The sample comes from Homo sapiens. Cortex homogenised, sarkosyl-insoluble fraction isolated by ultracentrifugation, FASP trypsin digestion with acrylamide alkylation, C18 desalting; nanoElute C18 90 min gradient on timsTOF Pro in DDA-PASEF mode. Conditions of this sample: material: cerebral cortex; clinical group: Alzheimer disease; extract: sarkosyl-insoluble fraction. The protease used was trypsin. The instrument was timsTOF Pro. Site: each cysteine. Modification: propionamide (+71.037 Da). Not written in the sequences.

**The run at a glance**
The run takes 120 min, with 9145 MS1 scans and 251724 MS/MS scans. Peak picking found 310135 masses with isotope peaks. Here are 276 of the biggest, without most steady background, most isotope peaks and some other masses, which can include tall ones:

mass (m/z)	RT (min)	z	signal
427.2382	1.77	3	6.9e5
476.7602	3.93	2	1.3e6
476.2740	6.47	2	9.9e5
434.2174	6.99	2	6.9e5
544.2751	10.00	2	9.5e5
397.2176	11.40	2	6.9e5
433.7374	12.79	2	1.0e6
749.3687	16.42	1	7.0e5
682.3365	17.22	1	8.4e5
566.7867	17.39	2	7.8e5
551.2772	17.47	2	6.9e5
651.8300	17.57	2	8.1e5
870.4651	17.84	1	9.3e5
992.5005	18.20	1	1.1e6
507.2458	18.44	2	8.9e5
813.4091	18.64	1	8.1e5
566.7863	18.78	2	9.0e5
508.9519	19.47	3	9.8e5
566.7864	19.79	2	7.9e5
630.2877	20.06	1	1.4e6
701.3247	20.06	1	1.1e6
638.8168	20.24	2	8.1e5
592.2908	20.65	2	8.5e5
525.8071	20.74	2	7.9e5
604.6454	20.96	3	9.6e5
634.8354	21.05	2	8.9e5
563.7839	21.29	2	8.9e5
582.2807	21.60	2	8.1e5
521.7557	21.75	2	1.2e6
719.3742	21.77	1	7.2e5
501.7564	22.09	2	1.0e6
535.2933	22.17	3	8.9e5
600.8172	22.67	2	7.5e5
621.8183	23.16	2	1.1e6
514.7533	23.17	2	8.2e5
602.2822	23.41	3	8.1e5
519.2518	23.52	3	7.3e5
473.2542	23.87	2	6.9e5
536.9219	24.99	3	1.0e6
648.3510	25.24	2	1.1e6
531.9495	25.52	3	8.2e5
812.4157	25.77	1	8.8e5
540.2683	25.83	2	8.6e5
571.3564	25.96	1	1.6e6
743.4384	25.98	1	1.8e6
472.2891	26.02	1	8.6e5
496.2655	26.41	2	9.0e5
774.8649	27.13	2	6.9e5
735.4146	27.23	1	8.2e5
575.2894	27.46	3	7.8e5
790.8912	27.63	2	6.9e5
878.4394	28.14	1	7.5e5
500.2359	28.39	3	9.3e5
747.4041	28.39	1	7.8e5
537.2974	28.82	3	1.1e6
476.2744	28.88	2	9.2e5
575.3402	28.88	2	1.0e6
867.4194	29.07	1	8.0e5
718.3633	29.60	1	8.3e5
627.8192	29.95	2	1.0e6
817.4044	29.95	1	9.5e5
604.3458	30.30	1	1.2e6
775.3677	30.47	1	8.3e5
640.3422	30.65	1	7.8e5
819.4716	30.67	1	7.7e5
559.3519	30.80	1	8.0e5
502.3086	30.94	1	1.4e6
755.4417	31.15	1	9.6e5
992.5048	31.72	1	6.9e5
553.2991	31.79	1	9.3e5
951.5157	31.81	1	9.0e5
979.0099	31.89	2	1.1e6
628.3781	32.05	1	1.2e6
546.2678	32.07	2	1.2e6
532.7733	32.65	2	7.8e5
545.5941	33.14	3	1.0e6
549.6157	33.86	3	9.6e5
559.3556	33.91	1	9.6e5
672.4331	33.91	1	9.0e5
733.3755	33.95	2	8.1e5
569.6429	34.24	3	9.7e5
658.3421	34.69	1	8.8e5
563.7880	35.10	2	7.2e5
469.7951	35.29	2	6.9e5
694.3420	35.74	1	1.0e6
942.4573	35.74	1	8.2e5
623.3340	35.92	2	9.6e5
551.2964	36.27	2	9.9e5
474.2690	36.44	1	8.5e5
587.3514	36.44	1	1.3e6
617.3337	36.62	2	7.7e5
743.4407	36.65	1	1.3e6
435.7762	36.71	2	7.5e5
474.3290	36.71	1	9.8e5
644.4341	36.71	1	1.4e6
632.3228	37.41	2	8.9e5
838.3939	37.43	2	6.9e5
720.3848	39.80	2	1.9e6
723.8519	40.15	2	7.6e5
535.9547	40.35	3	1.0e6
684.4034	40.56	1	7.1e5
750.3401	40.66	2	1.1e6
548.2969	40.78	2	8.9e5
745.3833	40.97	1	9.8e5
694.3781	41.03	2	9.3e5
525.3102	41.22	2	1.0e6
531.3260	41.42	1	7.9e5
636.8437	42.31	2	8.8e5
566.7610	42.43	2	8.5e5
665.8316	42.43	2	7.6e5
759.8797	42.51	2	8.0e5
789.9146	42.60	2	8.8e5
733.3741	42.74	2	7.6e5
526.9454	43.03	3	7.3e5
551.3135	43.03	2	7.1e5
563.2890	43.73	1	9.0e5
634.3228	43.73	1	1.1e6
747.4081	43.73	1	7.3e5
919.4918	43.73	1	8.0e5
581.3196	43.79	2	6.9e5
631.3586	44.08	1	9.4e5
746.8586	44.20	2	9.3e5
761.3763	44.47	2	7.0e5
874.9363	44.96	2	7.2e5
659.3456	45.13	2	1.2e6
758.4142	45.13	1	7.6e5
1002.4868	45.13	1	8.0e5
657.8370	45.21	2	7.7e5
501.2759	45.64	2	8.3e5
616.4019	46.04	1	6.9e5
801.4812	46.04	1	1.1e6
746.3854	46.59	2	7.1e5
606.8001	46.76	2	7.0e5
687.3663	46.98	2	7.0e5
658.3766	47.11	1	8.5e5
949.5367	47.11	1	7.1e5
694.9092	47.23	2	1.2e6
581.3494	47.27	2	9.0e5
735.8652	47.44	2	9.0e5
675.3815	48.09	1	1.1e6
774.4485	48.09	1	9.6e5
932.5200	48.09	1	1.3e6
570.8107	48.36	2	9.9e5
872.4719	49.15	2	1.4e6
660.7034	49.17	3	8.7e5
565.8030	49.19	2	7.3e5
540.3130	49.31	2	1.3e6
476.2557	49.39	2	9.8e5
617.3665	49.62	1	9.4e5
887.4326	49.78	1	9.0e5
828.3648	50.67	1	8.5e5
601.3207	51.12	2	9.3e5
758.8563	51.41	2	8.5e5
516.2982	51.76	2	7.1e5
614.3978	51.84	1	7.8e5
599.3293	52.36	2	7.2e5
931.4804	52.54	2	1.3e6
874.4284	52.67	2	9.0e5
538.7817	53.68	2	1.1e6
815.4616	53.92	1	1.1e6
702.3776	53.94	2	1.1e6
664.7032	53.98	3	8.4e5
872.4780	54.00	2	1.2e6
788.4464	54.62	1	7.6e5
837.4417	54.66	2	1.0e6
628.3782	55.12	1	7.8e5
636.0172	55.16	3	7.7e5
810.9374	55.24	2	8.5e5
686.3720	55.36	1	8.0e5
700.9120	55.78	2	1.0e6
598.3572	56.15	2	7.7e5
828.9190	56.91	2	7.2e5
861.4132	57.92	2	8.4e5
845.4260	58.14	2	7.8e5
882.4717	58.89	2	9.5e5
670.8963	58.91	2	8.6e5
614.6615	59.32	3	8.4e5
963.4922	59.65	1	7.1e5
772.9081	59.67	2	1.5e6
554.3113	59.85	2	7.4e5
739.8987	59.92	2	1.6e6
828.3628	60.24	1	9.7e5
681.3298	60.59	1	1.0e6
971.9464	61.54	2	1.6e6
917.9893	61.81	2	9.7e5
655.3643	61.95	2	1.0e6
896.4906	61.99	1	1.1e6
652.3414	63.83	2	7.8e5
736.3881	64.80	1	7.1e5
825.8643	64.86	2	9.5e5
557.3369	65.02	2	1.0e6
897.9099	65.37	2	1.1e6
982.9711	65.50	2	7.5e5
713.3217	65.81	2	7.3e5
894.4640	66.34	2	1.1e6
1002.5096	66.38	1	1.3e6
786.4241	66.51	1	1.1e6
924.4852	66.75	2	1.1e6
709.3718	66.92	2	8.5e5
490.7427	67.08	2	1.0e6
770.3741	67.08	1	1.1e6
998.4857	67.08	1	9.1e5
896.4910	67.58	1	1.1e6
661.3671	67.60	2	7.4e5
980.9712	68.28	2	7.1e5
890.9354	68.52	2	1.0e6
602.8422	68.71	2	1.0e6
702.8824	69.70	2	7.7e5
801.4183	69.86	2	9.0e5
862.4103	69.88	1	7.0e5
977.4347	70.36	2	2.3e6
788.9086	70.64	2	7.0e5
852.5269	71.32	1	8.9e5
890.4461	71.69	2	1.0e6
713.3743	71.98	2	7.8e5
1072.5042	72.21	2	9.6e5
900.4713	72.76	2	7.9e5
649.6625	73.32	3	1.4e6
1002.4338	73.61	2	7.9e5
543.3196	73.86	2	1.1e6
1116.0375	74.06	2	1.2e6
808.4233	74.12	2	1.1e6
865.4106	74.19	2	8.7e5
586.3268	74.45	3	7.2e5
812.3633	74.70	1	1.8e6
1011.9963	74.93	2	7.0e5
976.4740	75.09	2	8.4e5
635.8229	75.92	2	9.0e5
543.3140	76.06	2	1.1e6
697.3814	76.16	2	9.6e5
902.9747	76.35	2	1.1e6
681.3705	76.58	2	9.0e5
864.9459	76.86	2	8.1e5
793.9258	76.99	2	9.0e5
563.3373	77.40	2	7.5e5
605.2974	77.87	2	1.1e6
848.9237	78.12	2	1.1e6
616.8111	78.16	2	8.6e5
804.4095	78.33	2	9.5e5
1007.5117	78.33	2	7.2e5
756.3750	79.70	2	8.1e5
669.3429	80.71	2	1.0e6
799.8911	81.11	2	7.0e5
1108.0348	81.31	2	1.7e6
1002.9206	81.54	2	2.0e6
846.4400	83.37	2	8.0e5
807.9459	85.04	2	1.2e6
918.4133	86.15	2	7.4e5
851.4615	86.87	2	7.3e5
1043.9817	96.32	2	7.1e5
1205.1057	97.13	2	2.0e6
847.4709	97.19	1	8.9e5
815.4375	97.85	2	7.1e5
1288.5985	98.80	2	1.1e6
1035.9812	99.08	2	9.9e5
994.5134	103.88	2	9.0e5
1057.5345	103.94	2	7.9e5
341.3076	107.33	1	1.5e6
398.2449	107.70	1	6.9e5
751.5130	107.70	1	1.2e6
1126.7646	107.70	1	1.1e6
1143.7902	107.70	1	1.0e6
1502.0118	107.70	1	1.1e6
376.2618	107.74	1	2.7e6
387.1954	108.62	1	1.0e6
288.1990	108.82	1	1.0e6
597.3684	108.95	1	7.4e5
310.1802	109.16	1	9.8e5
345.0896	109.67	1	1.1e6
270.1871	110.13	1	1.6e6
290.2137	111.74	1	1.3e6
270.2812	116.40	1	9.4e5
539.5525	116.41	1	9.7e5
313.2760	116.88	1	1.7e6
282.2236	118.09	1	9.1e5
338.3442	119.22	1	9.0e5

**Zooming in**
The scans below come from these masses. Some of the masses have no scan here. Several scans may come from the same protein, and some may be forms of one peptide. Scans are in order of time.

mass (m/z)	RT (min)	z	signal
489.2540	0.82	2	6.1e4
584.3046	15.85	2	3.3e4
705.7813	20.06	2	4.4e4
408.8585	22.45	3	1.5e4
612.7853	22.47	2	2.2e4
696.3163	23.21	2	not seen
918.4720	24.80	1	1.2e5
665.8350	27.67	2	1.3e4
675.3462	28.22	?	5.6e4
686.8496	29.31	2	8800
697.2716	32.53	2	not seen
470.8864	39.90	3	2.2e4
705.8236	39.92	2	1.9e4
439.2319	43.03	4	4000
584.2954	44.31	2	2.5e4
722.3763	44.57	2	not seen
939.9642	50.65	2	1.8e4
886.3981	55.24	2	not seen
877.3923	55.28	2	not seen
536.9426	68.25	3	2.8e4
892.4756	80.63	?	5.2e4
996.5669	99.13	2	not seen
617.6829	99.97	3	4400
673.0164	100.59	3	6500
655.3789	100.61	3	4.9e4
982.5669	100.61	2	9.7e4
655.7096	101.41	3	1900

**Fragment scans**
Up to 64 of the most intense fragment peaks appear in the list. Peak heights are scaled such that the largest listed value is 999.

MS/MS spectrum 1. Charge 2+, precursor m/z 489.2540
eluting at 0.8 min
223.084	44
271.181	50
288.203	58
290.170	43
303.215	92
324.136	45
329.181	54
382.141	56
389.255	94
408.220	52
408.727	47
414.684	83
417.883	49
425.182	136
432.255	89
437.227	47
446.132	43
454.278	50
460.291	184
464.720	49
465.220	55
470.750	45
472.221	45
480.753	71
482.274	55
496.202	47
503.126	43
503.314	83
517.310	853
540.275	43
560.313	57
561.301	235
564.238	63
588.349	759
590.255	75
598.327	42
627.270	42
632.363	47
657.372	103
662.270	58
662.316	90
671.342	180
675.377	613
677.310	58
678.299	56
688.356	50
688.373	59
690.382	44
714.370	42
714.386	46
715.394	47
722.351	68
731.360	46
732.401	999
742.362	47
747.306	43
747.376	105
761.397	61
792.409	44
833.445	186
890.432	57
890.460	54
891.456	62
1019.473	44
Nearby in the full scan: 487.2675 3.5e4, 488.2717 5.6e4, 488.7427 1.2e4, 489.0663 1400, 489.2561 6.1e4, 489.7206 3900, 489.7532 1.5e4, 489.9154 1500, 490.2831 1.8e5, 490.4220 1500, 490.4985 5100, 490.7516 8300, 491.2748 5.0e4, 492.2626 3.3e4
Peak labels: 288.203 is y2 +IR | 389.255 is y3 +T | 460.291 is y4 +A | 517.310 is y5 +G | 588.349 is y6 +A | 675.377 is y7 +S | 732.401 is y8 +G | 833.445 is y9 +T | 890.460 is y10 +G | 271.181 is y2-NH3 | 657.372 is y7-H2O | 329.181 is y7-H2O^2 | 714.386 is y8-H2O | 408.220 is y9-H2O^2 | 437.227 is y10-NH3^2
Possible identities:
#1 SGTGSAGATIR - confident, 99%
From: Phosphoglucomutase-1 (PGM1, P36871)

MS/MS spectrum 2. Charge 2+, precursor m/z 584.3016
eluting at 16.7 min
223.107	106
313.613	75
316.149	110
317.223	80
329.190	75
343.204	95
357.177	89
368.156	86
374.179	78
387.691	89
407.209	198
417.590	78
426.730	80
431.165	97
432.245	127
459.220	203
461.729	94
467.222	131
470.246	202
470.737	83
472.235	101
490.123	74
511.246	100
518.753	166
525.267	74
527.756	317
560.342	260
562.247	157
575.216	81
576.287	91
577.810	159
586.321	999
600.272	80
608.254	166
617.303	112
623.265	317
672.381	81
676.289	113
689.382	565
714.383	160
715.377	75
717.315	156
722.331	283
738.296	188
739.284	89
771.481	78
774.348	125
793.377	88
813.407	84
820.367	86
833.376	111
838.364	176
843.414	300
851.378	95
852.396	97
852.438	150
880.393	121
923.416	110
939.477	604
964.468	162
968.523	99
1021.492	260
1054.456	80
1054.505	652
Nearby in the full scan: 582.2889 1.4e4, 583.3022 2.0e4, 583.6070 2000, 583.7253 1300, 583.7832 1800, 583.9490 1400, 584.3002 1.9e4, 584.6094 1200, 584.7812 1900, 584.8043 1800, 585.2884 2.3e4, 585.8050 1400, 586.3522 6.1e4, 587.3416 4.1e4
Peak labels: 317.223 is y3 +VAK | 432.245 is y4 +D | 560.342 is y5 +K | 689.382 is y6 +E | 852.438 is y7 +Y | 426.730 is y7^2 | 939.477 is y8 +S | 470.246 is y8^2 | 1054.505 is y9 +D | 527.756 is y9^2 | 316.149 is b3 +IDS | 608.254 is b5 +YE | 851.378 is b7 +KD | 1021.492 is b9 +VA | 511.246 is b9^2 | 461.729 is y8-NH3^2 | 518.753 is y9-H2O^2 | 833.376 is b7-H2O | 467.222 is b8-NH3^2
Possible identities:
#1 IDSYEKDVAK - confident, 99%
From: Phosphoglucomutase-1 (PGM1, P36871)

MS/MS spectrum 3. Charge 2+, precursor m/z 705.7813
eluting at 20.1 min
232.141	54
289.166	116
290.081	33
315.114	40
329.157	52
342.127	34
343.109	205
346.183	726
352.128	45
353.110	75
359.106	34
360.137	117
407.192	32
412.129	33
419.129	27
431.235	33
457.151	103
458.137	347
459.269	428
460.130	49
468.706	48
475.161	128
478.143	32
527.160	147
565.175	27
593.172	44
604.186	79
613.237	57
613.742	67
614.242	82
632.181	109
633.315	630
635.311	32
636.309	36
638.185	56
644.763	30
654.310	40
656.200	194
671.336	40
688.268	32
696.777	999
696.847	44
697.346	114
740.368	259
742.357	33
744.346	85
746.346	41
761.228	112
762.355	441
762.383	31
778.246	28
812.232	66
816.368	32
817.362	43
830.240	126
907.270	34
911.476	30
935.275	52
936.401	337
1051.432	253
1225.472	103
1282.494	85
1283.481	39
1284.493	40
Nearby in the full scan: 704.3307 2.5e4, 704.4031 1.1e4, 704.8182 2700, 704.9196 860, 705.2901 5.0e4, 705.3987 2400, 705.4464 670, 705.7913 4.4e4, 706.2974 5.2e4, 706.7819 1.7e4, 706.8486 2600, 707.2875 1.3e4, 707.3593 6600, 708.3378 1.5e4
Peak labels: 232.141 is y2 +GR | 289.166 is y3 +G | 346.183 is y4 +G | 459.269 is y5 +L | 633.315 is y6 +C | 762.355 is y7 +E | 936.401 is y8 +C | 468.706 is y8^2 | 1051.432 is y9 +D | 1225.472 is y10 +C | 613.237 is y10^2 | 1282.494 is y11 +G | 360.137 is b3 +QGC | 475.161 is b4 +D | 778.246 is b6 +CE | 329.157 is y4-NH3 | 744.346 is y7-H2O | 342.127 is b3-H2O | 343.109 is b3-NH3 | 457.151 is b4-H2O | 458.137 is b4-NH3 | 632.181 is b5-NH3 | 761.228 is b6-NH3 | 935.275 is b7-NH3 | 696.777 is prec-H2O^2 | 290.081 is internal CD | 460.130 is internal CEC-H2O | 478.143 is internal CEC | 593.172 is internal CDCE | 613.742 is y10^2 M+1 | 614.242 is y10^2 M+2
Possible identities:
#1 QGCDCECLGGGR - confident, 99%
From: 14 kDa phosphohistidine phosphatase (PHPT1, Q9NRX4)

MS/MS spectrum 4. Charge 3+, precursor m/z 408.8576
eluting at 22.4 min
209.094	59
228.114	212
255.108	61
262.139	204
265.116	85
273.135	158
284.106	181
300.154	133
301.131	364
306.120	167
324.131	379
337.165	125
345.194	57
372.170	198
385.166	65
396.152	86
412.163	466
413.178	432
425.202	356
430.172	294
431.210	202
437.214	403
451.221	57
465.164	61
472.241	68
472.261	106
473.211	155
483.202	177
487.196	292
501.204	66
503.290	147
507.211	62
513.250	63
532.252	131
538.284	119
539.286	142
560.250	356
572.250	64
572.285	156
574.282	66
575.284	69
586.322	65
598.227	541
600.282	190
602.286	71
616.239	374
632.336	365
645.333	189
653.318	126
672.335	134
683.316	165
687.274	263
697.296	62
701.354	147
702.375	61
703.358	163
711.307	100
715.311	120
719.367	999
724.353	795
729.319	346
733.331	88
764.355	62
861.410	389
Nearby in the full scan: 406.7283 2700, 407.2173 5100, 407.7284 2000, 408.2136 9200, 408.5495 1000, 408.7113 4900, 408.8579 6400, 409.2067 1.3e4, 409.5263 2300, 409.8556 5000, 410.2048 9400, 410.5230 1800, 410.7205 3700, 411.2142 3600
Peak labels: 262.139 is y2 +DK | 425.202 is y3 +Y | 538.284 is y4 +I | 653.318 is y5 +D | 724.353 is y6 +A | 861.410 is y7 +H | 431.210 is y7^2 | 501.204 is b4 | 572.250 is b5 +A | 687.274 is b6 +D | 483.202 is b4-H2O | 473.211 is b8-H2O^2 | 300.154 is internal ADI | 324.131 is internal HAD | 412.163 is internal EYH-H2O | 430.172 is internal EYH | 437.214 is internal HADI | 487.196 is internal YHAD | 507.211 is internal DIYD
Possible identities:
#1 AEYHADIYDK - confident, 99%
From: 14 kDa phosphohistidine phosphatase (PHPT1, Q9NRX4)

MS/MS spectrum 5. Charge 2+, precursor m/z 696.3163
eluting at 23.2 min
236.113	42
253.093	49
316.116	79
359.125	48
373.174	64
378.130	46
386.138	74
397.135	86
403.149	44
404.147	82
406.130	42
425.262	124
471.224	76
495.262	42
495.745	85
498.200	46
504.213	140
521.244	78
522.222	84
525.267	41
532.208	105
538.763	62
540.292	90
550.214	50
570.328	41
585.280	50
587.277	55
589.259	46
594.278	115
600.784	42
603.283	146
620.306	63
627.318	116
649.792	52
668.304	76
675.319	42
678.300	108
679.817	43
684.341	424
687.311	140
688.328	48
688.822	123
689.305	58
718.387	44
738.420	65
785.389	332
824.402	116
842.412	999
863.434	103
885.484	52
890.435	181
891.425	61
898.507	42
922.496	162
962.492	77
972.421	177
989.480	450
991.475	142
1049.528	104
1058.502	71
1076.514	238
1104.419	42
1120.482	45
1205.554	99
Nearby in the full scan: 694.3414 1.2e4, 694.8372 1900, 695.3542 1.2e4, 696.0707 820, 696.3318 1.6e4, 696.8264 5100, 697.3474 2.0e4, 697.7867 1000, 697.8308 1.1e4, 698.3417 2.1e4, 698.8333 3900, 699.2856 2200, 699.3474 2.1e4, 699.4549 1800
Peak labels: 425.262 is y3 +HIR | 540.292 is y4 +D | 627.318 is y5 +S | 684.341 is y6 +G | 785.389 is y7 +T | 842.412 is y8 +G | 989.480 is y9 +F | 1076.514 is y10 +S | 538.763 is y10^2 | 1205.554 is y11 +E | 603.283 is y11^2 | 316.116 is b3 +GEE | 403.149 is b4 +S | 550.214 is b5 +F | 1104.419 is b11 | 824.402 is y8-H2O | 1058.502 is y10-H2O | 594.278 is y11-H2O^2 | 532.208 is b5-H2O | 522.222 is a5 | 687.311 is prec-H2O^2 | 253.093 is internal DH
Possible identities:
#1 GEESFGTGSDHIR - confident, 99%
From: Phosphoglucomutase-1 (PGM1, P36871) (or a close relative)

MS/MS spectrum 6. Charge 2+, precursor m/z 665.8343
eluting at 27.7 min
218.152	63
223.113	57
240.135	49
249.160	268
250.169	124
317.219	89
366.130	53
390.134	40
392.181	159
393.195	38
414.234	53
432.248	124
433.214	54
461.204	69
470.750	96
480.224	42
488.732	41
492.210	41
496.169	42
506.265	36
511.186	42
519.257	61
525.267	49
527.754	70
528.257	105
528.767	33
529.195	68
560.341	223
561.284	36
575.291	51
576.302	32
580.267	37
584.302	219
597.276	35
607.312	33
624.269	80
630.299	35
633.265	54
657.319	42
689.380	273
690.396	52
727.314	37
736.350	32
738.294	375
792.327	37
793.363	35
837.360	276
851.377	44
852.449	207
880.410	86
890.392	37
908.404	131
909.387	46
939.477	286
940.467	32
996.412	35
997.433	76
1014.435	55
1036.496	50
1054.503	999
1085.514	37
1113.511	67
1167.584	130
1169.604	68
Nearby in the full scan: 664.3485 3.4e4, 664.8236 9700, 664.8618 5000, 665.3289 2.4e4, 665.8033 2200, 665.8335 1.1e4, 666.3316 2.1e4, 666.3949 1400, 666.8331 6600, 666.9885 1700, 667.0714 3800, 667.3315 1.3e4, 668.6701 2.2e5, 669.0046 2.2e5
Relative to scan 2, this peptide measures about 163.07 Da heavier. Shared peaks include that scan's y3, y4, y5, y6, y7, y8, y9 and y9^2. Moved by the same mass: scan 2's b7 to 1014.435 (b8 here).
Peak labels: 218.152 is y2 +AK | 317.219 is y3 +V | 432.248 is y4 +D | 560.341 is y5 +K | 689.380 is y6 +E | 852.449 is y7 +Y | 939.477 is y8 +S | 1054.503 is y9 +D | 527.754 is y9^2 | 1167.584 is y10 +I | 584.302 is y10^2 | 392.181 is b3 +YID | 1014.435 is b8 | 1113.511 is b9 +V | 414.234 is y4-H2O | 1036.496 is y9-H2O | 575.291 is y10-H2O^2 | 461.204 is b4-H2O | 624.269 is b5-H2O | 996.412 is b8-H2O | 997.433 is b8-NH3 | 249.160 is a2 | 1085.514 is a9 | 657.319 is prec-NH3^2 | 366.130 is internal DSY
Possible identities:
#1 YIDSYEKDVAK - confident, 99%
From: Phosphoglucomutase-1 (PGM1, P36871)

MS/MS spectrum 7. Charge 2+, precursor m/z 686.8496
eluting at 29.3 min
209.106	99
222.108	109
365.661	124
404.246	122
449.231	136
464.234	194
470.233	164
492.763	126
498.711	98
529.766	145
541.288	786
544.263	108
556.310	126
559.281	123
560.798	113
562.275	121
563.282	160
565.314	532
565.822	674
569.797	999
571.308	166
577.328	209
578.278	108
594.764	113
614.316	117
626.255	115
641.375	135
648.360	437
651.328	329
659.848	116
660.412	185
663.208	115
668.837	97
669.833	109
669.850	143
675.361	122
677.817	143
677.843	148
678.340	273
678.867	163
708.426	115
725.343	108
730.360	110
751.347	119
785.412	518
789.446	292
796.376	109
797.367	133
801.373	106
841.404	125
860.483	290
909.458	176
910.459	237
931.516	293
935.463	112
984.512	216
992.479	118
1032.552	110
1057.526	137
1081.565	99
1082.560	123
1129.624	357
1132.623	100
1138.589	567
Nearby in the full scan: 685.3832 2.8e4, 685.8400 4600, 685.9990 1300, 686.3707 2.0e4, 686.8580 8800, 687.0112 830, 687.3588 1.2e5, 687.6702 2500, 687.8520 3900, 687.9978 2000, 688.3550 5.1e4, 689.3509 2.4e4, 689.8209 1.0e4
Peak labels: 464.234 is y4 | 577.328 is y5 +I | 648.360 is y6 +A | 785.412 is y7 +H | 984.512 is y9 +AQ | 492.763 is y9^2 | 1081.565 is y10 +P | 541.288 is y10^2 | 1138.589 is y11 +G | 569.797 is y11^2 | 651.328 is y12^2 +Y | 725.343 is b7 | 796.376 is b8 +A | 909.458 is b9 +I | 560.798 is y11-H2O^2 | 677.843 is prec-H2O^2 | 678.340 is prec-NH3^2 | 209.106 is internal HA | 1082.560 is y10 M+1
Possible identities:
#1 AYGPAQHAISTEK - confident, 99%
From: 14 kDa phosphohistidine phosphatase (PHPT1, Q9NRX4)

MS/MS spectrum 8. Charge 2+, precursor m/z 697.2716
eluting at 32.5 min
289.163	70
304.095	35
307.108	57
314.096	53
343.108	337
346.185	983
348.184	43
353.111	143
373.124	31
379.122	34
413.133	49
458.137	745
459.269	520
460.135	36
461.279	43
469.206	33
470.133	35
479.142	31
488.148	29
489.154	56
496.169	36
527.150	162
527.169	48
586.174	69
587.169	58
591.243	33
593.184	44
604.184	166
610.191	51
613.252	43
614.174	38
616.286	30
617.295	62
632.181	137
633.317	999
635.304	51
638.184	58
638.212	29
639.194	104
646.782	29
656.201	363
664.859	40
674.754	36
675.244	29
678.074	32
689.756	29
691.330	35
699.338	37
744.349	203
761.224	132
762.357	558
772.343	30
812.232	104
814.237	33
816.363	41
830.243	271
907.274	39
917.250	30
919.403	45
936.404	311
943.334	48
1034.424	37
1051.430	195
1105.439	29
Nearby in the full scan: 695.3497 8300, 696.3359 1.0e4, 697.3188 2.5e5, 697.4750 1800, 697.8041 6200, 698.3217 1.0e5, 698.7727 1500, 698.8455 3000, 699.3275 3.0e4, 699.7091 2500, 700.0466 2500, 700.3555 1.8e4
Against scan 3, the neutral mass is about 17.02 Da lighter. Shared peaks include that scan's y3, y4, y5, y6, y7, y8 and y9. Moved by the same mass: scan 3's b3 to 343.108, b4 to 458.137, b6 to 761.224.
Peak labels: 289.163 is y3 +GGR | 346.185 is y4 +G | 459.269 is y5 +L | 633.317 is y6 +C | 762.357 is y7 +E | 936.404 is y8 +C | 1051.430 is y9 +D | 343.108 is b3 +(pyro)-QGC | 458.137 is b4 +D | 632.181 is b5 +C | 761.224 is b6 +E | 616.286 is y6-NH3 | 744.349 is y7-H2O | 614.174 is b5-H2O | 604.184 is a5 | 304.095 is internal CE
Possible identities:
#1 (pyro)-QGCDCECLGGGR - confident, 99%
From: 14 kDa phosphohistidine phosphatase (PHPT1, Q9NRX4)

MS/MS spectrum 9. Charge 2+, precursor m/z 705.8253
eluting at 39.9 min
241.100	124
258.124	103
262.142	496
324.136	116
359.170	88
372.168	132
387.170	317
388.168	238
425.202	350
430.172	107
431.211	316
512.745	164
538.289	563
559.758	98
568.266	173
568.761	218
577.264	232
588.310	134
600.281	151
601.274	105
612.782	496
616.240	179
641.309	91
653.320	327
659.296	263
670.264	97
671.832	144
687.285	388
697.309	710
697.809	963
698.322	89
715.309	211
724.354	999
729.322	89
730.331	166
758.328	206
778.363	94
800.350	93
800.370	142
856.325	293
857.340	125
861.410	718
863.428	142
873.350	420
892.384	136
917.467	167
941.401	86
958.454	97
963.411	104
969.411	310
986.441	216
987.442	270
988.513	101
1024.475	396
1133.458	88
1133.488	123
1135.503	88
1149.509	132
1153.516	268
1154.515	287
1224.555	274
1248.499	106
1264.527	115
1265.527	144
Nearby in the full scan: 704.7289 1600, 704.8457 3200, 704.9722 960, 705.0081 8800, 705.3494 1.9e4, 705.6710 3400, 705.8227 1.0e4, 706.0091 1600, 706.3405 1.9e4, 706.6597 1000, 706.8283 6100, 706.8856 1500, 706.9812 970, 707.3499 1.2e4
Relative to scan 4, this peptide measures about 186.09 Da heavier. Shared peaks include scan 4's y2, y3, y4, y5, y6, y7 and y7^2. Moved by the same mass: scan 4's b4 to 687.285 (b5 here), b5 to 758.328 (b6 here), b6 to 873.350 (b7 here).
Peak labels: 262.142 is y2 +DK | 425.202 is y3 +Y | 538.289 is y4 +I | 653.320 is y5 +D | 724.354 is y6 +A | 861.410 is y7 +H | 431.211 is y7^2 | 1024.475 is y8 +Y | 512.745 is y8^2 | 1153.516 is y9 +E | 577.264 is y9^2 | 1224.555 is y10 +A | 612.782 is y10^2 | 258.124 is b2 +WA | 387.170 is b3 +E | 687.285 is b5 +YH | 758.328 is b6 +A | 873.350 is b7 +D | 986.441 is b8 +I | 1149.509 is b9 +Y | 1264.527 is b10 +D | 1135.503 is y9-H2O | 568.266 is y9-H2O^2 | 359.170 is a3 | 659.296 is a5 | 730.331 is a6 | 697.309 is prec-NH3^2 | 372.168 is internal YHA | 430.172 is internal EYH | 697.809 is prec-NH3^2 M+1 | 1154.515 is y9 M+1 | 1265.527 is b10 M+1
Possible identities:
#1 WAEYHADIYDK - confident, 99%
From: 14 kDa phosphohistidine phosphatase (PHPT1, Q9NRX4)

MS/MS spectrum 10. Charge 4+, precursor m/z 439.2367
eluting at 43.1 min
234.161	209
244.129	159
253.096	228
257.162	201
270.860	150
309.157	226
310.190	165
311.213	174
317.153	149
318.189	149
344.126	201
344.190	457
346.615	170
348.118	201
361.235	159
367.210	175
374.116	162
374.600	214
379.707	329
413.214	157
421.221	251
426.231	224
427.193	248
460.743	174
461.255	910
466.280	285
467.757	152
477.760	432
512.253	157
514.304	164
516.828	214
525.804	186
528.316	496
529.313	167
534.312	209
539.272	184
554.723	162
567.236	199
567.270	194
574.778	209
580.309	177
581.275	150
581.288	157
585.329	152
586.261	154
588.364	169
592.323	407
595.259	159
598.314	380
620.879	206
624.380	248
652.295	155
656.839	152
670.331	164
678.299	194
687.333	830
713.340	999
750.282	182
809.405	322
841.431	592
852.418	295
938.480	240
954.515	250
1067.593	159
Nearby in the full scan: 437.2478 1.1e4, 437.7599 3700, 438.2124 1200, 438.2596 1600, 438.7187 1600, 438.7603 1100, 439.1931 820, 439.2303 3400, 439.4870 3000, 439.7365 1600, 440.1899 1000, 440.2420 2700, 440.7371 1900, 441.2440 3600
Peak labels: 461.255 is y3 +WQK | 598.314 is y4 +H | 713.340 is y5 +D | 841.431 is y6 +K | 421.221 is y6^2 | 954.515 is y7 +L | 477.760 is y7^2 | 1067.593 is y8 +I | 534.312 is y8^2 | 257.162 is b2 +KQ | 344.190 is b3 +S | 687.333 is b6 +VED | 581.288 is y4-NH3 | 426.231 is b4-NH3 | 567.236 is internal DHWQ | 567.270 is internal KDHW
Possible identities:
#1 KQSVEDILKDHWQK - confident, 99%
From: Phosphoglucomutase-1 (PGM1, P36871)

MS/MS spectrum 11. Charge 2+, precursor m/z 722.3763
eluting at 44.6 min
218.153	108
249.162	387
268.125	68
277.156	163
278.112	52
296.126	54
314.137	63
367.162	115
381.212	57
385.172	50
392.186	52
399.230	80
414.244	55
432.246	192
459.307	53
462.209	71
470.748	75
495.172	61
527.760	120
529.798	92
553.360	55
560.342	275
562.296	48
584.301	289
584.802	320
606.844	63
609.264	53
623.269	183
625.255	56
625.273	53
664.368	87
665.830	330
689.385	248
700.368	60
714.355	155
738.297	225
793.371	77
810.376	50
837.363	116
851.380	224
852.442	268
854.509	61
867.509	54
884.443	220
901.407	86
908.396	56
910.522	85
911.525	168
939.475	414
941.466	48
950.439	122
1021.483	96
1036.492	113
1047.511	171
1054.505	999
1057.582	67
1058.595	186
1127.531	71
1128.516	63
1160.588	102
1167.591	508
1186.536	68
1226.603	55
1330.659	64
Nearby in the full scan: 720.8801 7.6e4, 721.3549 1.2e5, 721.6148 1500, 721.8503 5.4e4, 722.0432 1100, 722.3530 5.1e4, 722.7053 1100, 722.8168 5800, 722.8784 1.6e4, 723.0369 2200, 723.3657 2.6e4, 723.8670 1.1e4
Compared with scan 6, this peptide measures about 113.08 Da heavier. The peaks in common include scan 6's y5, y6, y7, y8, y9, y9^2, y10 and y10^2. Moved by the same mass: that scan's b8 to 1127.531 (b9 here), b9 to 1226.603 (b10 here).
Peak labels: 218.153 is y2 +AK | 432.246 is y4 +DV | 560.342 is y5 +K | 689.385 is y6 +E | 852.442 is y7 +Y | 939.475 is y8 +S | 1054.505 is y9 +D | 527.760 is y9^2 | 1167.591 is y10 +I | 584.301 is y10^2 | 1330.659 is y11 +Y | 665.830 is y11^2 | 277.156 is b2 +LY | 1127.531 is b9 | 1226.603 is b10 +V | 1036.492 is y9-H2O | 249.162 is a2 | 392.186 is internal YID | 495.172 is internal DSYE | 584.802 is y10^2 M+1
Possible identities:
#1 LYIDSYEKDVAK - confident, 99%
From: Phosphoglucomutase-1 (PGM1, P36871)

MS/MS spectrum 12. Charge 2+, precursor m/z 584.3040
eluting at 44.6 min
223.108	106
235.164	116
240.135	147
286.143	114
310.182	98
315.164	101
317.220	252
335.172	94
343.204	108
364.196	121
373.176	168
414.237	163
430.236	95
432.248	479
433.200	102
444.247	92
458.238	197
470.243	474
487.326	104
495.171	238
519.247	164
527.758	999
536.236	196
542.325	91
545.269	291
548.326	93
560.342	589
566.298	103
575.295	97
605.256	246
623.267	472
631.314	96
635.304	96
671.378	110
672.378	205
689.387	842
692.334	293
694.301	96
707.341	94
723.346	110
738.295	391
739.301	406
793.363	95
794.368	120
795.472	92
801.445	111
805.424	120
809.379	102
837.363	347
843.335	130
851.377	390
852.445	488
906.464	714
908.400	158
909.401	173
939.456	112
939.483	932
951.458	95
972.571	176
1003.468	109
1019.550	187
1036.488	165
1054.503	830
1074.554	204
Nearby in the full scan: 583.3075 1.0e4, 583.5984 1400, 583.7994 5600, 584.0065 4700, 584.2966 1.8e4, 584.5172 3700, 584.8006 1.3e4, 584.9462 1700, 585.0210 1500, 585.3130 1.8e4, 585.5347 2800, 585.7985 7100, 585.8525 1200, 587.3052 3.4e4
Same precursor as scan 2, but 28 min later. Recurring here: scan 2's y4, y5, y6, y7, y8, y8^2, y9 and y9^2.
Peak labels: 317.220 is y3 +VAK | 432.248 is y4 +D | 560.342 is y5 +K | 689.387 is y6 +E | 852.445 is y7 +Y | 939.483 is y8 +S | 470.243 is y8^2 | 1054.503 is y9 +D | 527.758 is y9^2 | 851.377 is b7 | 414.237 is y4-H2O | 542.325 is y5-H2O | 671.378 is y6-H2O | 1036.488 is y9-H2O | 519.247 is y9-NH3^2 | 1003.468 is b9-H2O | 575.295 is prec-H2O^2 | 286.143 is internal DVA | 373.176 is internal EKD | 495.171 is internal DSYE | 536.236 is internal YEKD
Possible identities:
#1 IDSYEKDVAK - confident, 99%
From: Phosphoglucomutase-1 (PGM1, P36871)

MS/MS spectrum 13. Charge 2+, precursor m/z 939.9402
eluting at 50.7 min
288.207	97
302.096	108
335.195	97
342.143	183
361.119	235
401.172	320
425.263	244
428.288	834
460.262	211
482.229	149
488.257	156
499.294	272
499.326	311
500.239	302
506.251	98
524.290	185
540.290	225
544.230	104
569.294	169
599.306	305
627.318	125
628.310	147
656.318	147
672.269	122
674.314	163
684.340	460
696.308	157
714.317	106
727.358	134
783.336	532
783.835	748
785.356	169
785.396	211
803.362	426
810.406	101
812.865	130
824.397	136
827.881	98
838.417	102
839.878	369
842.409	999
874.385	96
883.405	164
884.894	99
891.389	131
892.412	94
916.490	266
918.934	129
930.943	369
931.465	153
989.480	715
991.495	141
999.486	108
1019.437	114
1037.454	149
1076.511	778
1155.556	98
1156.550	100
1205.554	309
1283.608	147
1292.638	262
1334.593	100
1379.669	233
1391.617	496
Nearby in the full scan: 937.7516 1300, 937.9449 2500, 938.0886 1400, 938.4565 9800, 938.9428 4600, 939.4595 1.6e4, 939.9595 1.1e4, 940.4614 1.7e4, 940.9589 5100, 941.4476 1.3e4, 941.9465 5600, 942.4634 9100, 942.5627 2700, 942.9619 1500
Against scan 5, this peptide measures about 487.25 Da heavier. Shared peaks include scan 5's y4, y5, y6, y7, y8, y9, y10 and y11. Shifted by that mass: that scan's b3 to 803.362 (b7 here), b5 to 1037.454 (b9 here).
Peak labels: 288.207 is y2 +IR | 425.263 is y3 +H | 540.290 is y4 +D | 627.318 is y5 +S | 684.340 is y6 +G | 785.396 is y7 +T | 842.409 is y8 +G | 989.480 is y9 +F | 1076.511 is y10 +S | 1205.554 is y11 +E | 1334.593 is y12 +E | 1391.617 is y13 +G | 696.308 is y13^2 | 783.336 is y14^2 +C | 839.878 is y15^2 +L | 883.405 is y16^2 +S | 488.257 is b4 | 674.314 is b6 +GE | 803.362 is b7 +E | 1037.454 is b9 +SF | 824.397 is y8-H2O | 874.385 is y16-H2O^2 | 656.318 is b6-H2O | 785.356 is b7-H2O | 1019.437 is b9-H2O | 460.262 is a4 | 930.943 is prec-H2O^2 | 361.119 is internal CGE | 783.835 is y14^2 M+1
Possible identities:
#1 LSLCGEESFGTGSDHIR - confident, 99%
From: Phosphoglucomutase-1 (PGM1, P36871)

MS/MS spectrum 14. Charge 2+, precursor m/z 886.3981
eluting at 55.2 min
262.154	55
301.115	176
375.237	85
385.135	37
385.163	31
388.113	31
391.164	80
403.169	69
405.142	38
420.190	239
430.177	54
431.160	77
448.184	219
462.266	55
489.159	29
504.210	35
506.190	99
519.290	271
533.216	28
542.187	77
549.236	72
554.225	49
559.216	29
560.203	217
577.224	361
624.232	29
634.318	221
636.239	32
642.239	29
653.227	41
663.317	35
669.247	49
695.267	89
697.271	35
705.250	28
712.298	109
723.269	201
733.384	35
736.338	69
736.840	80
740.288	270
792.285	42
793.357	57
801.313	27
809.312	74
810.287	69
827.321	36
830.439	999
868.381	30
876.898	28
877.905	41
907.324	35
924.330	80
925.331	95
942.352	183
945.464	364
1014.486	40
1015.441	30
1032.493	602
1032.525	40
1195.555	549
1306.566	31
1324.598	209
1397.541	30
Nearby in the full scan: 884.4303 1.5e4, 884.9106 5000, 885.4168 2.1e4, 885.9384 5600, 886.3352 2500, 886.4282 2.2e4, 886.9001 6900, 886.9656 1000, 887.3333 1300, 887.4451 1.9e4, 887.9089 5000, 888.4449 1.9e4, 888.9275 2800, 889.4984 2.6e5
Peak labels: 262.154 is y2 +SR | 375.237 is y3 +I | 462.266 is y4 +S | 519.290 is y5 +G | 634.318 is y6 +D | 733.384 is y7 +V | 830.439 is y8 +P | 945.464 is y9 +D | 1032.493 is y10 +S | 1195.555 is y11 +Y | 1324.598 is y12 +E | 736.338 is y13^2 +F | 793.357 is y14^2 +N | 301.115 is b3 +ADN | 448.184 is b4 +F | 577.224 is b5 +E | 740.288 is b6 +Y | 827.321 is b7 +S | 942.352 is b8 +D | 1397.541 is b13 | 1014.486 is y10-H2O | 430.177 is b4-H2O | 431.160 is b4-NH3 | 559.216 is b5-H2O | 560.203 is b5-NH3 | 723.269 is b6-NH3 | 809.312 is b7-H2O | 810.287 is b7-NH3 | 924.330 is b8-H2O | 925.331 is b8-NH3 | 420.190 is a4 | 712.298 is a6 | 391.164 is internal NFE | 506.190 is internal DNFE | 554.225 is internal NFEY | 736.840 is y13^2 M+1
Possible identities:
#1 ADNFEYSDPVDGSISR - confident, 99%
From: Phosphoglucomutase-1 (PGM1, P36871)

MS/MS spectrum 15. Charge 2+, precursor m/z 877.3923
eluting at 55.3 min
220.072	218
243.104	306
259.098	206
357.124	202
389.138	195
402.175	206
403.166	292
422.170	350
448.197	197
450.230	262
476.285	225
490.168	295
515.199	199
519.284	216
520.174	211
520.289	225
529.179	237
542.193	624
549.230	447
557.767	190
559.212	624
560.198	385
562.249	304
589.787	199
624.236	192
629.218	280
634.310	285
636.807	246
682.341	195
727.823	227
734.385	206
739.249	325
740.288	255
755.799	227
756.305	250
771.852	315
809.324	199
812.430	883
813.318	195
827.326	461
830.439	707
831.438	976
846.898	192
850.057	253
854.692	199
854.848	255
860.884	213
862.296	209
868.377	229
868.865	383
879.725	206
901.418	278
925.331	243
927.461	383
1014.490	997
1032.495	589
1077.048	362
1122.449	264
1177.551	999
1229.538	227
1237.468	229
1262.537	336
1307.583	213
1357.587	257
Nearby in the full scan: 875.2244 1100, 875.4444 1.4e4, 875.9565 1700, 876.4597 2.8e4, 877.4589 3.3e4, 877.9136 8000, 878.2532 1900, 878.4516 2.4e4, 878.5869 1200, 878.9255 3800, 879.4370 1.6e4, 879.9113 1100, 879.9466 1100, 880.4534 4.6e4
Peak labels: 519.284 is y5 | 634.310 is y6 +D | 830.439 is y8 +PV | 927.461 is y9 +D(-h2o) | 1014.490 is y10 +S | 1177.551 is y11 +Y | 740.288 is b6 | 827.326 is b7 +S | 812.430 is y8-H2O | 559.212 is b5-H2O | 560.198 is b5-NH3 | 809.324 is b7-H2O | 868.377 is prec-H2O^2 | 868.865 is prec-NH3^2
Possible identities:
#1 ADNFEYSD(-h2o)PVDGSISR - doubtful, 30%
#2 ADNFEYSDPVD(-h2o)GSISR - doubtful, 5%
#3 none of these - leaning, 65%
From: Phosphoglucomutase-1 (PGM1, P36871), if the peptide is right

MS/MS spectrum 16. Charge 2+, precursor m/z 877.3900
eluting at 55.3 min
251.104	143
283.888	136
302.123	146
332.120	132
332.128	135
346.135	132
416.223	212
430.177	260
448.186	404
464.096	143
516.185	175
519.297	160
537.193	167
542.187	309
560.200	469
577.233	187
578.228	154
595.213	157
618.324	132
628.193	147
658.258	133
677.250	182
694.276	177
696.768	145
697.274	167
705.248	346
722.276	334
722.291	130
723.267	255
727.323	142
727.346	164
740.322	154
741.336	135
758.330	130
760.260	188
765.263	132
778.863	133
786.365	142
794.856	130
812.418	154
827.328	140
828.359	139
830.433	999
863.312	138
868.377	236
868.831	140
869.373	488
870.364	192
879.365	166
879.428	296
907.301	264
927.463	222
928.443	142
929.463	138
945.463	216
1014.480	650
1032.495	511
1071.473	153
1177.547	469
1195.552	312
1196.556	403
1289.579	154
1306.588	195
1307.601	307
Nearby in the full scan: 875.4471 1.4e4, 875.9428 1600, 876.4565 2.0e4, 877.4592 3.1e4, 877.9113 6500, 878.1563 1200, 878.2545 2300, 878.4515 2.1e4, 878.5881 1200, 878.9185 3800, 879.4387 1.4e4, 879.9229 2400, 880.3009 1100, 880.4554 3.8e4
Peak labels: 519.297 is y5 | 830.433 is y8 +PVD | 945.463 is y9 +D | 1014.480 is y10 +S(-h2o) | 1177.547 is y11 +Y | 1306.588 is y12 +E | 727.323 is y13^2 +F | 448.186 is b4 | 577.233 is b5 +E | 812.418 is y8-H2O | 927.463 is y9-H2O | 928.443 is y9-NH3 | 1289.579 is y12-NH3 | 430.177 is b4-H2O | 560.200 is b5-NH3 | 722.276 is b6-H2O | 723.267 is b6-NH3 | 907.301 is b8-NH3 | 868.377 is prec-H2O^2 | 1307.601 is y12 M+1
Possible identities:
#1 ADNFEYS(-h2o)DPVDGSISR - doubtful, 20%
#2 ADNFEYSD(-h2o)PVDGSISR - doubtful, 15%
#3 none of these - leaning, 65%
From: Phosphoglucomutase-1 (PGM1, P36871), if the peptide is right

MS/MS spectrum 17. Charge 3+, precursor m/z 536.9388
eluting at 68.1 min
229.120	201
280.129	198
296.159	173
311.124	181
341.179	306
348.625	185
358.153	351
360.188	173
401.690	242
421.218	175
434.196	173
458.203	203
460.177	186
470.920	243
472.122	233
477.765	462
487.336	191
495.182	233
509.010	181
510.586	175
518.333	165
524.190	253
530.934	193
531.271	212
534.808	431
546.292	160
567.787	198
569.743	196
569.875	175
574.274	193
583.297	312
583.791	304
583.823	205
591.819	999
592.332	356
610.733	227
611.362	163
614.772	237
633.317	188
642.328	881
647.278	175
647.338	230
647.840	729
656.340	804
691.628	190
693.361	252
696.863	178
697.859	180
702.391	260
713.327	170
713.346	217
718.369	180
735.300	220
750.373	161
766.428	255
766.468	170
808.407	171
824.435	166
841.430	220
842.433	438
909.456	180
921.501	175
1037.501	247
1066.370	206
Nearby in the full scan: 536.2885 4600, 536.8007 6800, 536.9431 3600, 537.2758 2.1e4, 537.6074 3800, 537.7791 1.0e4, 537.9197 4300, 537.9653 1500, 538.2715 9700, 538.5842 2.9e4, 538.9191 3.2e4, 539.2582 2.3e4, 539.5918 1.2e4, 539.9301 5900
Against scan 10, the neutral mass is about 145.12 Da lighter. The peaks in common include scan 10's y5, y6, y6^2 and y7^2.
Peak labels: 713.346 is y5 | 841.430 is y6 +K | 421.218 is y6^2 | 477.765 is y7^2 +L | 591.819 is y9^2 +DI | 656.340 is y10^2 +E | 470.920 is y11^3 +V | 583.297 is y9-NH3^2 | 647.338 is y10-H2O^2 | 696.863 is y11-H2O^2 | 280.129 is b3-H2O | 524.190 is b5-H2O | 750.373 is b7-H2O | 530.934 is prec-H2O^3 | 531.271 is prec-NH3^3
Possible identities:
#1 (pyro)-QSVEDILKDHWQK - fairly confident, 90%
From: Phosphoglucomutase-1 (PGM1, P36871)

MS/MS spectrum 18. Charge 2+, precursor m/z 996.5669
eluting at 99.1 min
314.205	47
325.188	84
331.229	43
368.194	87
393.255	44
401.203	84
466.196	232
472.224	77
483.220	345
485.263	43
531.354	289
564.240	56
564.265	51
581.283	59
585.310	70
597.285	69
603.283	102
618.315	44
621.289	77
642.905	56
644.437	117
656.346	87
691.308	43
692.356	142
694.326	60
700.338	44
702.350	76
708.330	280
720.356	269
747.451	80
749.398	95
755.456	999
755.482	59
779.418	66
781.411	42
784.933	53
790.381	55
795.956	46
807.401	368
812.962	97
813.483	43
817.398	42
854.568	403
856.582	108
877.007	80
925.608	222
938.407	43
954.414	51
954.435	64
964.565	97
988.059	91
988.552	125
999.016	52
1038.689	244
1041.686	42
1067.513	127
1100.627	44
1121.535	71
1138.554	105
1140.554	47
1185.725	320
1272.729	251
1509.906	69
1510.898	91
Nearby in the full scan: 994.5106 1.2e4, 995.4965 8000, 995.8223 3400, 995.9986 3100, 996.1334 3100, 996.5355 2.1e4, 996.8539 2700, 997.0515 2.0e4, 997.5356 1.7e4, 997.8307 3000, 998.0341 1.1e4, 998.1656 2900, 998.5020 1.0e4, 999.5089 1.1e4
Peak labels: 331.229 is y3 +ALK | 531.354 is y5 +SI | 644.437 is y6 +I | 854.568 is y8 +PL | 925.608 is y9 +A | 1038.689 is y10 +L | 747.451 is y14^2 | 954.435 is b8 | 1067.513 is b9 +L | 1138.554 is b10 +A | 314.205 is y3-NH3 | 795.956 is y15-H2O^2 | 1121.535 is b10-NH3 | 988.059 is prec-NH3^2 | 325.188 is internal PQV | 988.552 is prec-NH3^2 M+1
Possible identities:
#1 (fo)-INQDPQVMLAPLISIALK - doubtful, 30%
#2 none of these - leaning, 70%
From: Phosphoglucomutase-1 (PGM1, P36871), if the peptide is right

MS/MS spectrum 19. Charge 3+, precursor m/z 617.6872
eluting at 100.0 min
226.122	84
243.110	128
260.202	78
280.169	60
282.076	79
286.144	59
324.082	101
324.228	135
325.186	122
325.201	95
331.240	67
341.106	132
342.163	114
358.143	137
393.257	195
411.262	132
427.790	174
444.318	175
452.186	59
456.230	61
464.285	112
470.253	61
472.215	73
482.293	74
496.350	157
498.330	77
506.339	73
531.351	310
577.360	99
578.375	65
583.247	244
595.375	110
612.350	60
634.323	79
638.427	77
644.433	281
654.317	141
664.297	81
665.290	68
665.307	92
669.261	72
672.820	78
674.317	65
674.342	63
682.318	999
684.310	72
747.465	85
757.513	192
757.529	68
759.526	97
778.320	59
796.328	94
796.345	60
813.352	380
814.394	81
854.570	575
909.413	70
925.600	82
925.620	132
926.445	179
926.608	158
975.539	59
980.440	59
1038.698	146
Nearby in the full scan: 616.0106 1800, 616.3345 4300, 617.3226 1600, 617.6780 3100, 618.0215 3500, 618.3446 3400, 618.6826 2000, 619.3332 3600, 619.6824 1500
Peak labels: 331.240 is y3 +ALK | 444.318 is y4 +I | 531.351 is y5 +S | 644.433 is y6 +I | 757.513 is y7 +L | 854.570 is y8 +P | 427.790 is y8^2 | 925.600 is y9 +A | 1038.698 is y10 +L | 747.465 is y14^2 | 243.110 is b2 +NQ | 583.247 is b5 +DPQ | 682.318 is b6 +V | 813.352 is b7 +M | 926.445 is b8 +L | 341.106 is b3-NH3 | 664.297 is b6-H2O | 665.290 is b6-NH3 | 796.328 is b7-NH3 | 909.413 is b8-NH3 | 980.440 is b9-NH3 | 654.317 is a6 | 324.228 is internal PLI | 325.186 is internal PQV | 411.262 is internal PLIS | 456.230 is internal PQVM
Possible identities:
#1 NQDPQVMLAPLISIALK - confident, 99%
From: Phosphoglucomutase-1 (PGM1, P36871)

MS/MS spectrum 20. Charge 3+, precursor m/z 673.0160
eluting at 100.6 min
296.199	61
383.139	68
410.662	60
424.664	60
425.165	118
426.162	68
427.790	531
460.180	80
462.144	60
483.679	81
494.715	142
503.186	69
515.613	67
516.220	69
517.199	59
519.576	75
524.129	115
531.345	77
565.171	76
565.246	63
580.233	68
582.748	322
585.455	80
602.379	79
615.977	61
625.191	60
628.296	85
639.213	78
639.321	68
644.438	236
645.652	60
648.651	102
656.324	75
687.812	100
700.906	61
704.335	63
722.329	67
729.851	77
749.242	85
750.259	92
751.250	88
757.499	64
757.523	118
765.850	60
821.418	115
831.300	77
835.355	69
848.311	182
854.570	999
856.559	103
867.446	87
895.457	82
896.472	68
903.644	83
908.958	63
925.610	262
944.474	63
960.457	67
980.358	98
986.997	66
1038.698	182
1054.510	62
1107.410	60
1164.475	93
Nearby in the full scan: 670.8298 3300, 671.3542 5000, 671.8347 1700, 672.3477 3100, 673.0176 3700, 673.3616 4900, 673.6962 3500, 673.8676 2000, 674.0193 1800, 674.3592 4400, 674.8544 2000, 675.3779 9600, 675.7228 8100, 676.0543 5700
Relative to scan 19, the neutral mass is about 165.99 Da heavier. The peaks in common include that scan's y5, y6, y7, y8, y8^2, y9 and y10. Moved by the same mass: that scan's b5 to 749.242 (b6 here), b6 to 848.311 (b7 here).
Peak labels: 531.345 is y5 | 644.438 is y6 +I | 757.523 is y7 +L | 854.570 is y8 +P | 427.790 is y8^2 | 925.610 is y9 +A | 1038.698 is y10 +L | 895.457 is y16^2 | 524.129 is b4 | 749.242 is b6 +PQ | 848.311 is b7 +V | 831.300 is b7-NH3
Possible identities:
#1 INQDPQVMLAPLISIALK plus an iron(III) ion in place of three protons (+52.911 Da), site not determined - fairly confident, 90%
From: Phosphoglucomutase-1 (PGM1, P36871)

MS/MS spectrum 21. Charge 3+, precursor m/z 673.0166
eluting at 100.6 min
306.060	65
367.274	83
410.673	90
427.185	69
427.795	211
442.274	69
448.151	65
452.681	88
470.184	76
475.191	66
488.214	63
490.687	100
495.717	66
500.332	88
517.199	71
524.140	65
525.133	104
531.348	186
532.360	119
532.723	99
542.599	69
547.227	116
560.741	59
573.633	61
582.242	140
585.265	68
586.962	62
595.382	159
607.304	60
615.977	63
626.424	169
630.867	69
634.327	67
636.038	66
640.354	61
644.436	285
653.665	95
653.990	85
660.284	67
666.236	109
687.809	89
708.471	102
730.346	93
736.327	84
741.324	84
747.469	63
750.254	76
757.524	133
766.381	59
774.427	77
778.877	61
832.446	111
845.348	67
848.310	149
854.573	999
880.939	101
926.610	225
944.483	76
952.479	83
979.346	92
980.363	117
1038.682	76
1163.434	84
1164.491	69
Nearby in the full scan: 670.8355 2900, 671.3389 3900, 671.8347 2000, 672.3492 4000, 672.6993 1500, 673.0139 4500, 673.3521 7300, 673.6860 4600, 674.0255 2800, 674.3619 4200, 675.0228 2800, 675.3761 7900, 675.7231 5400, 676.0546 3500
Peak labels: 531.348 is y5 | 644.436 is y6 +I | 757.524 is y7 +L | 854.573 is y8 +P | 427.795 is y8^2 | 1038.682 is y10 +LA | 747.469 is y14^2 | 952.479 is y17^2 +NQD(fe) | 524.140 is b4 | 848.310 is b7 +PQV | 979.346 is b8 +M | 626.424 is y6-H2O | 595.382 is internal PLISIA | 640.354 is internal PQVMLA
Possible identities:
#1 INQDPQVMLAPLISIALK with an iron(III) ion in place of three protons (+52.911 Da); the site is not settled - tentative, 40%
#2 none of these - tentative, 60%
From: Phosphoglucomutase-1 (PGM1, P36871), if the peptide is right

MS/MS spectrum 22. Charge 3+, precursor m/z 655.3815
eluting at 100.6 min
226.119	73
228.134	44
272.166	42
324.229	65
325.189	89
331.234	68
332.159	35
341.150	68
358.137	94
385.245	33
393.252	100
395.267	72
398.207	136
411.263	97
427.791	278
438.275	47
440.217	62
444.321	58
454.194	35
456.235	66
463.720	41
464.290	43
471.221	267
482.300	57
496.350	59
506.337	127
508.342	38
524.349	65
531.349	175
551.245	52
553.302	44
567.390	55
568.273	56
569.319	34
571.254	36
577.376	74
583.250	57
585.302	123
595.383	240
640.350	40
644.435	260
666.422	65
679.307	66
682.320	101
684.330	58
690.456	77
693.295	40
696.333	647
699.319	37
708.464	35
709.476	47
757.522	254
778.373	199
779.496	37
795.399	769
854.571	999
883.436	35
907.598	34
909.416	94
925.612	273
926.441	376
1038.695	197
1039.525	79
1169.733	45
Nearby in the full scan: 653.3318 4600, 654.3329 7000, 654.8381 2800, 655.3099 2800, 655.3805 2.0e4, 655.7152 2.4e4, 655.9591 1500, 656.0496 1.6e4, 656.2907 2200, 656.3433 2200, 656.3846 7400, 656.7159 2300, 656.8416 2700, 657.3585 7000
Against scan 20, this peptide measures about 52.90 Da lighter. Recurring here: scan 20's y5, y6, y7, y8, y8^2, y9 and y10. Moved by the same mass: that scan's b4 to 471.221, b6 to 696.333, b7 to 795.399.
Peak labels: 331.234 is y3 +ALK | 444.321 is y4 +I | 531.349 is y5 +S | 644.435 is y6 +I | 757.522 is y7 +L | 854.571 is y8 +P | 427.791 is y8^2 | 925.612 is y9 +A | 1038.695 is y10 +L | 1169.733 is y11 +M | 228.134 is b2 +IN | 471.221 is b4 +QD | 568.273 is b5 +P | 696.333 is b6 +Q | 795.399 is b7 +V | 926.441 is b8 +M | 1039.525 is b9 +L | 907.598 is y9-H2O | 454.194 is b4-NH3 | 551.245 is b5-NH3 | 679.307 is b6-NH3 | 778.373 is b7-NH3 | 909.416 is b8-NH3 | 226.119 is internal PQ | 324.229 is internal PLI | 325.189 is internal PQV | 358.137 is internal NQD | 385.245 is internal ISIA | 395.267 is internal LAPL | 411.263 is internal PLIS | 440.217 is internal DPQV | 595.383 is internal PLISIA | 640.350 is internal PQVMLA
Possible identities:
#1 INQDPQVMLAPLISIALK - confident, 99%
From: Phosphoglucomutase-1 (PGM1, P36871)

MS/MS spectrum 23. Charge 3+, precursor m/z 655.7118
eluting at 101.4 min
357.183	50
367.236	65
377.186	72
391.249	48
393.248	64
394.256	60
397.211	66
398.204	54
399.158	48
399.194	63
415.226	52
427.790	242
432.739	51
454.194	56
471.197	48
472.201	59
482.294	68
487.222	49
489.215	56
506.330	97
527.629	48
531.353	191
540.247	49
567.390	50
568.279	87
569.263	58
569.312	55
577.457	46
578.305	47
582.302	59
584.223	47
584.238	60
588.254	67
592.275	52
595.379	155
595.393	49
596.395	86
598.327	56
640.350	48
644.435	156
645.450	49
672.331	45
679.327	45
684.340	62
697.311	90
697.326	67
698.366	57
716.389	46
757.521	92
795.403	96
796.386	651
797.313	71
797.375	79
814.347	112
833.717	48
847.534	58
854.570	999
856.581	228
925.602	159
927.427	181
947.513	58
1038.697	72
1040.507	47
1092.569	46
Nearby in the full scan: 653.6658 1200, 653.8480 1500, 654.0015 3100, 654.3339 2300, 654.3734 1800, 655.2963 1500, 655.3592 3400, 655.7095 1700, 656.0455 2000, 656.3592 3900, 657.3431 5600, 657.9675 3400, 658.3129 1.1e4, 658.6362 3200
Compared with scan 22, this peptide measures about 0.99 Da heavier. Shared peaks include that scan's y5, y6, y7, y8, y8^2, y9 and y10. Moved by the same mass: that scan's b4 to 472.201, b5 to 569.263, b6 to 697.311, b7 to 796.386, b8 to 927.427.
Peak labels: 531.353 is y5 | 644.435 is y6 +I | 757.521 is y7 +L | 854.570 is y8 +P | 427.790 is y8^2 | 925.602 is y9 +A | 1038.697 is y10 +L | 357.183 is b3 +IN(deam)Q | 472.201 is b4 +D | 569.263 is b5 +P | 697.311 is b6 +Q | 796.386 is b7 +V | 927.427 is b8 +M | 1040.507 is b9 +L | 454.194 is b4-H2O | 569.312 is internal PQVML | 595.379 is internal PLISIA | 640.350 is internal PQVMLA
Possible identities:
#1 IN(deam)QDPQVMLAPLISIALK - leaning, 80%
#2 INQ(deam)DPQVMLAPLISIALK - doubtful, 15%
From: Phosphoglucomutase-1 (PGM1, P36871)

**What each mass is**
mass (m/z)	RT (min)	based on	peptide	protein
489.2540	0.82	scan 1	SGTGSAGATIR	PGM1
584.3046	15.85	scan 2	IDSYEKDVAK	PGM1
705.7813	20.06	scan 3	QGCDCECLGGGR	PHPT1
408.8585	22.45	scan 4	AEYHADIYDK	PHPT1
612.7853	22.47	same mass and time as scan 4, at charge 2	AEYHADIYDK	PHPT1
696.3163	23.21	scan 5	GEESFGTGSDHIR	PGM1 (or a close relative)
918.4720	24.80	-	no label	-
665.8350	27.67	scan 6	YIDSYEKDVAK	PGM1
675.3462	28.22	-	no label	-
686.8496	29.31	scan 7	AYGPAQHAISTEK	PHPT1
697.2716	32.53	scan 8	(pyro)-QGCDCECLGGGR	PHPT1
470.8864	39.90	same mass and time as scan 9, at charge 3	WAEYHADIYDK	PHPT1
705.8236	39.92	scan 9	WAEYHADIYDK	PHPT1
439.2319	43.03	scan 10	KQSVEDILKDHWQK	PGM1
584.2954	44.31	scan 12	IDSYEKDVAK	PGM1
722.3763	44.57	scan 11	LYIDSYEKDVAK	PGM1
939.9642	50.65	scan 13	LSLCGEESFGTGSDHIR	PGM1
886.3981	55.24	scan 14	ADNFEYSDPVDGSISR	PGM1
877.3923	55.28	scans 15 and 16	ADNFEYSD(-h2o)PVDGSISR (only a guess)	PGM1, if the peptide is right
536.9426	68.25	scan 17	(pyro)-QSVEDILKDHWQK	PGM1
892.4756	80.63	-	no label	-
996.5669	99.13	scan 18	(fo)-INQDPQVMLAPLISIALK (only a guess)	PGM1, if the peptide is right
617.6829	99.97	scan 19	NQDPQVMLAPLISIALK	PGM1
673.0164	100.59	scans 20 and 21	INQDPQVMLAPLISIALK and an iron(III) ion in place of three protons (+52.911 Da), position not fixed by the fragments	PGM1
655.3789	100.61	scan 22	INQDPQVMLAPLISIALK	PGM1
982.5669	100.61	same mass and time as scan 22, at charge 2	INQDPQVMLAPLISIALK	PGM1
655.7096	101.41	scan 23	IN(deam)QDPQVMLAPLISIALK (site uncertain)	PGM1

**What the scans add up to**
- Scans 1, 2, 5, 6, 10, 11, 12, 13, 14, 17, 19, 20, 22 and 23: 11 peptides of Phosphoglucomutase-1 (PGM1, P36871). These scans cover residues 371-387, 406-419, 471-486 and 505-545 of its 562 residues. 1 of the peptides could also come from a close relative. Scans 15, 16, 18 and 21 may belong here too.
- Scans 3, 4, 7, 8 and 9: 4 peptides of 14 kDa phosphohistidine phosphatase (PHPT1, Q9NRX4). These scans cover residues 49-59, 67-78 and 96-108 of its 125 residues.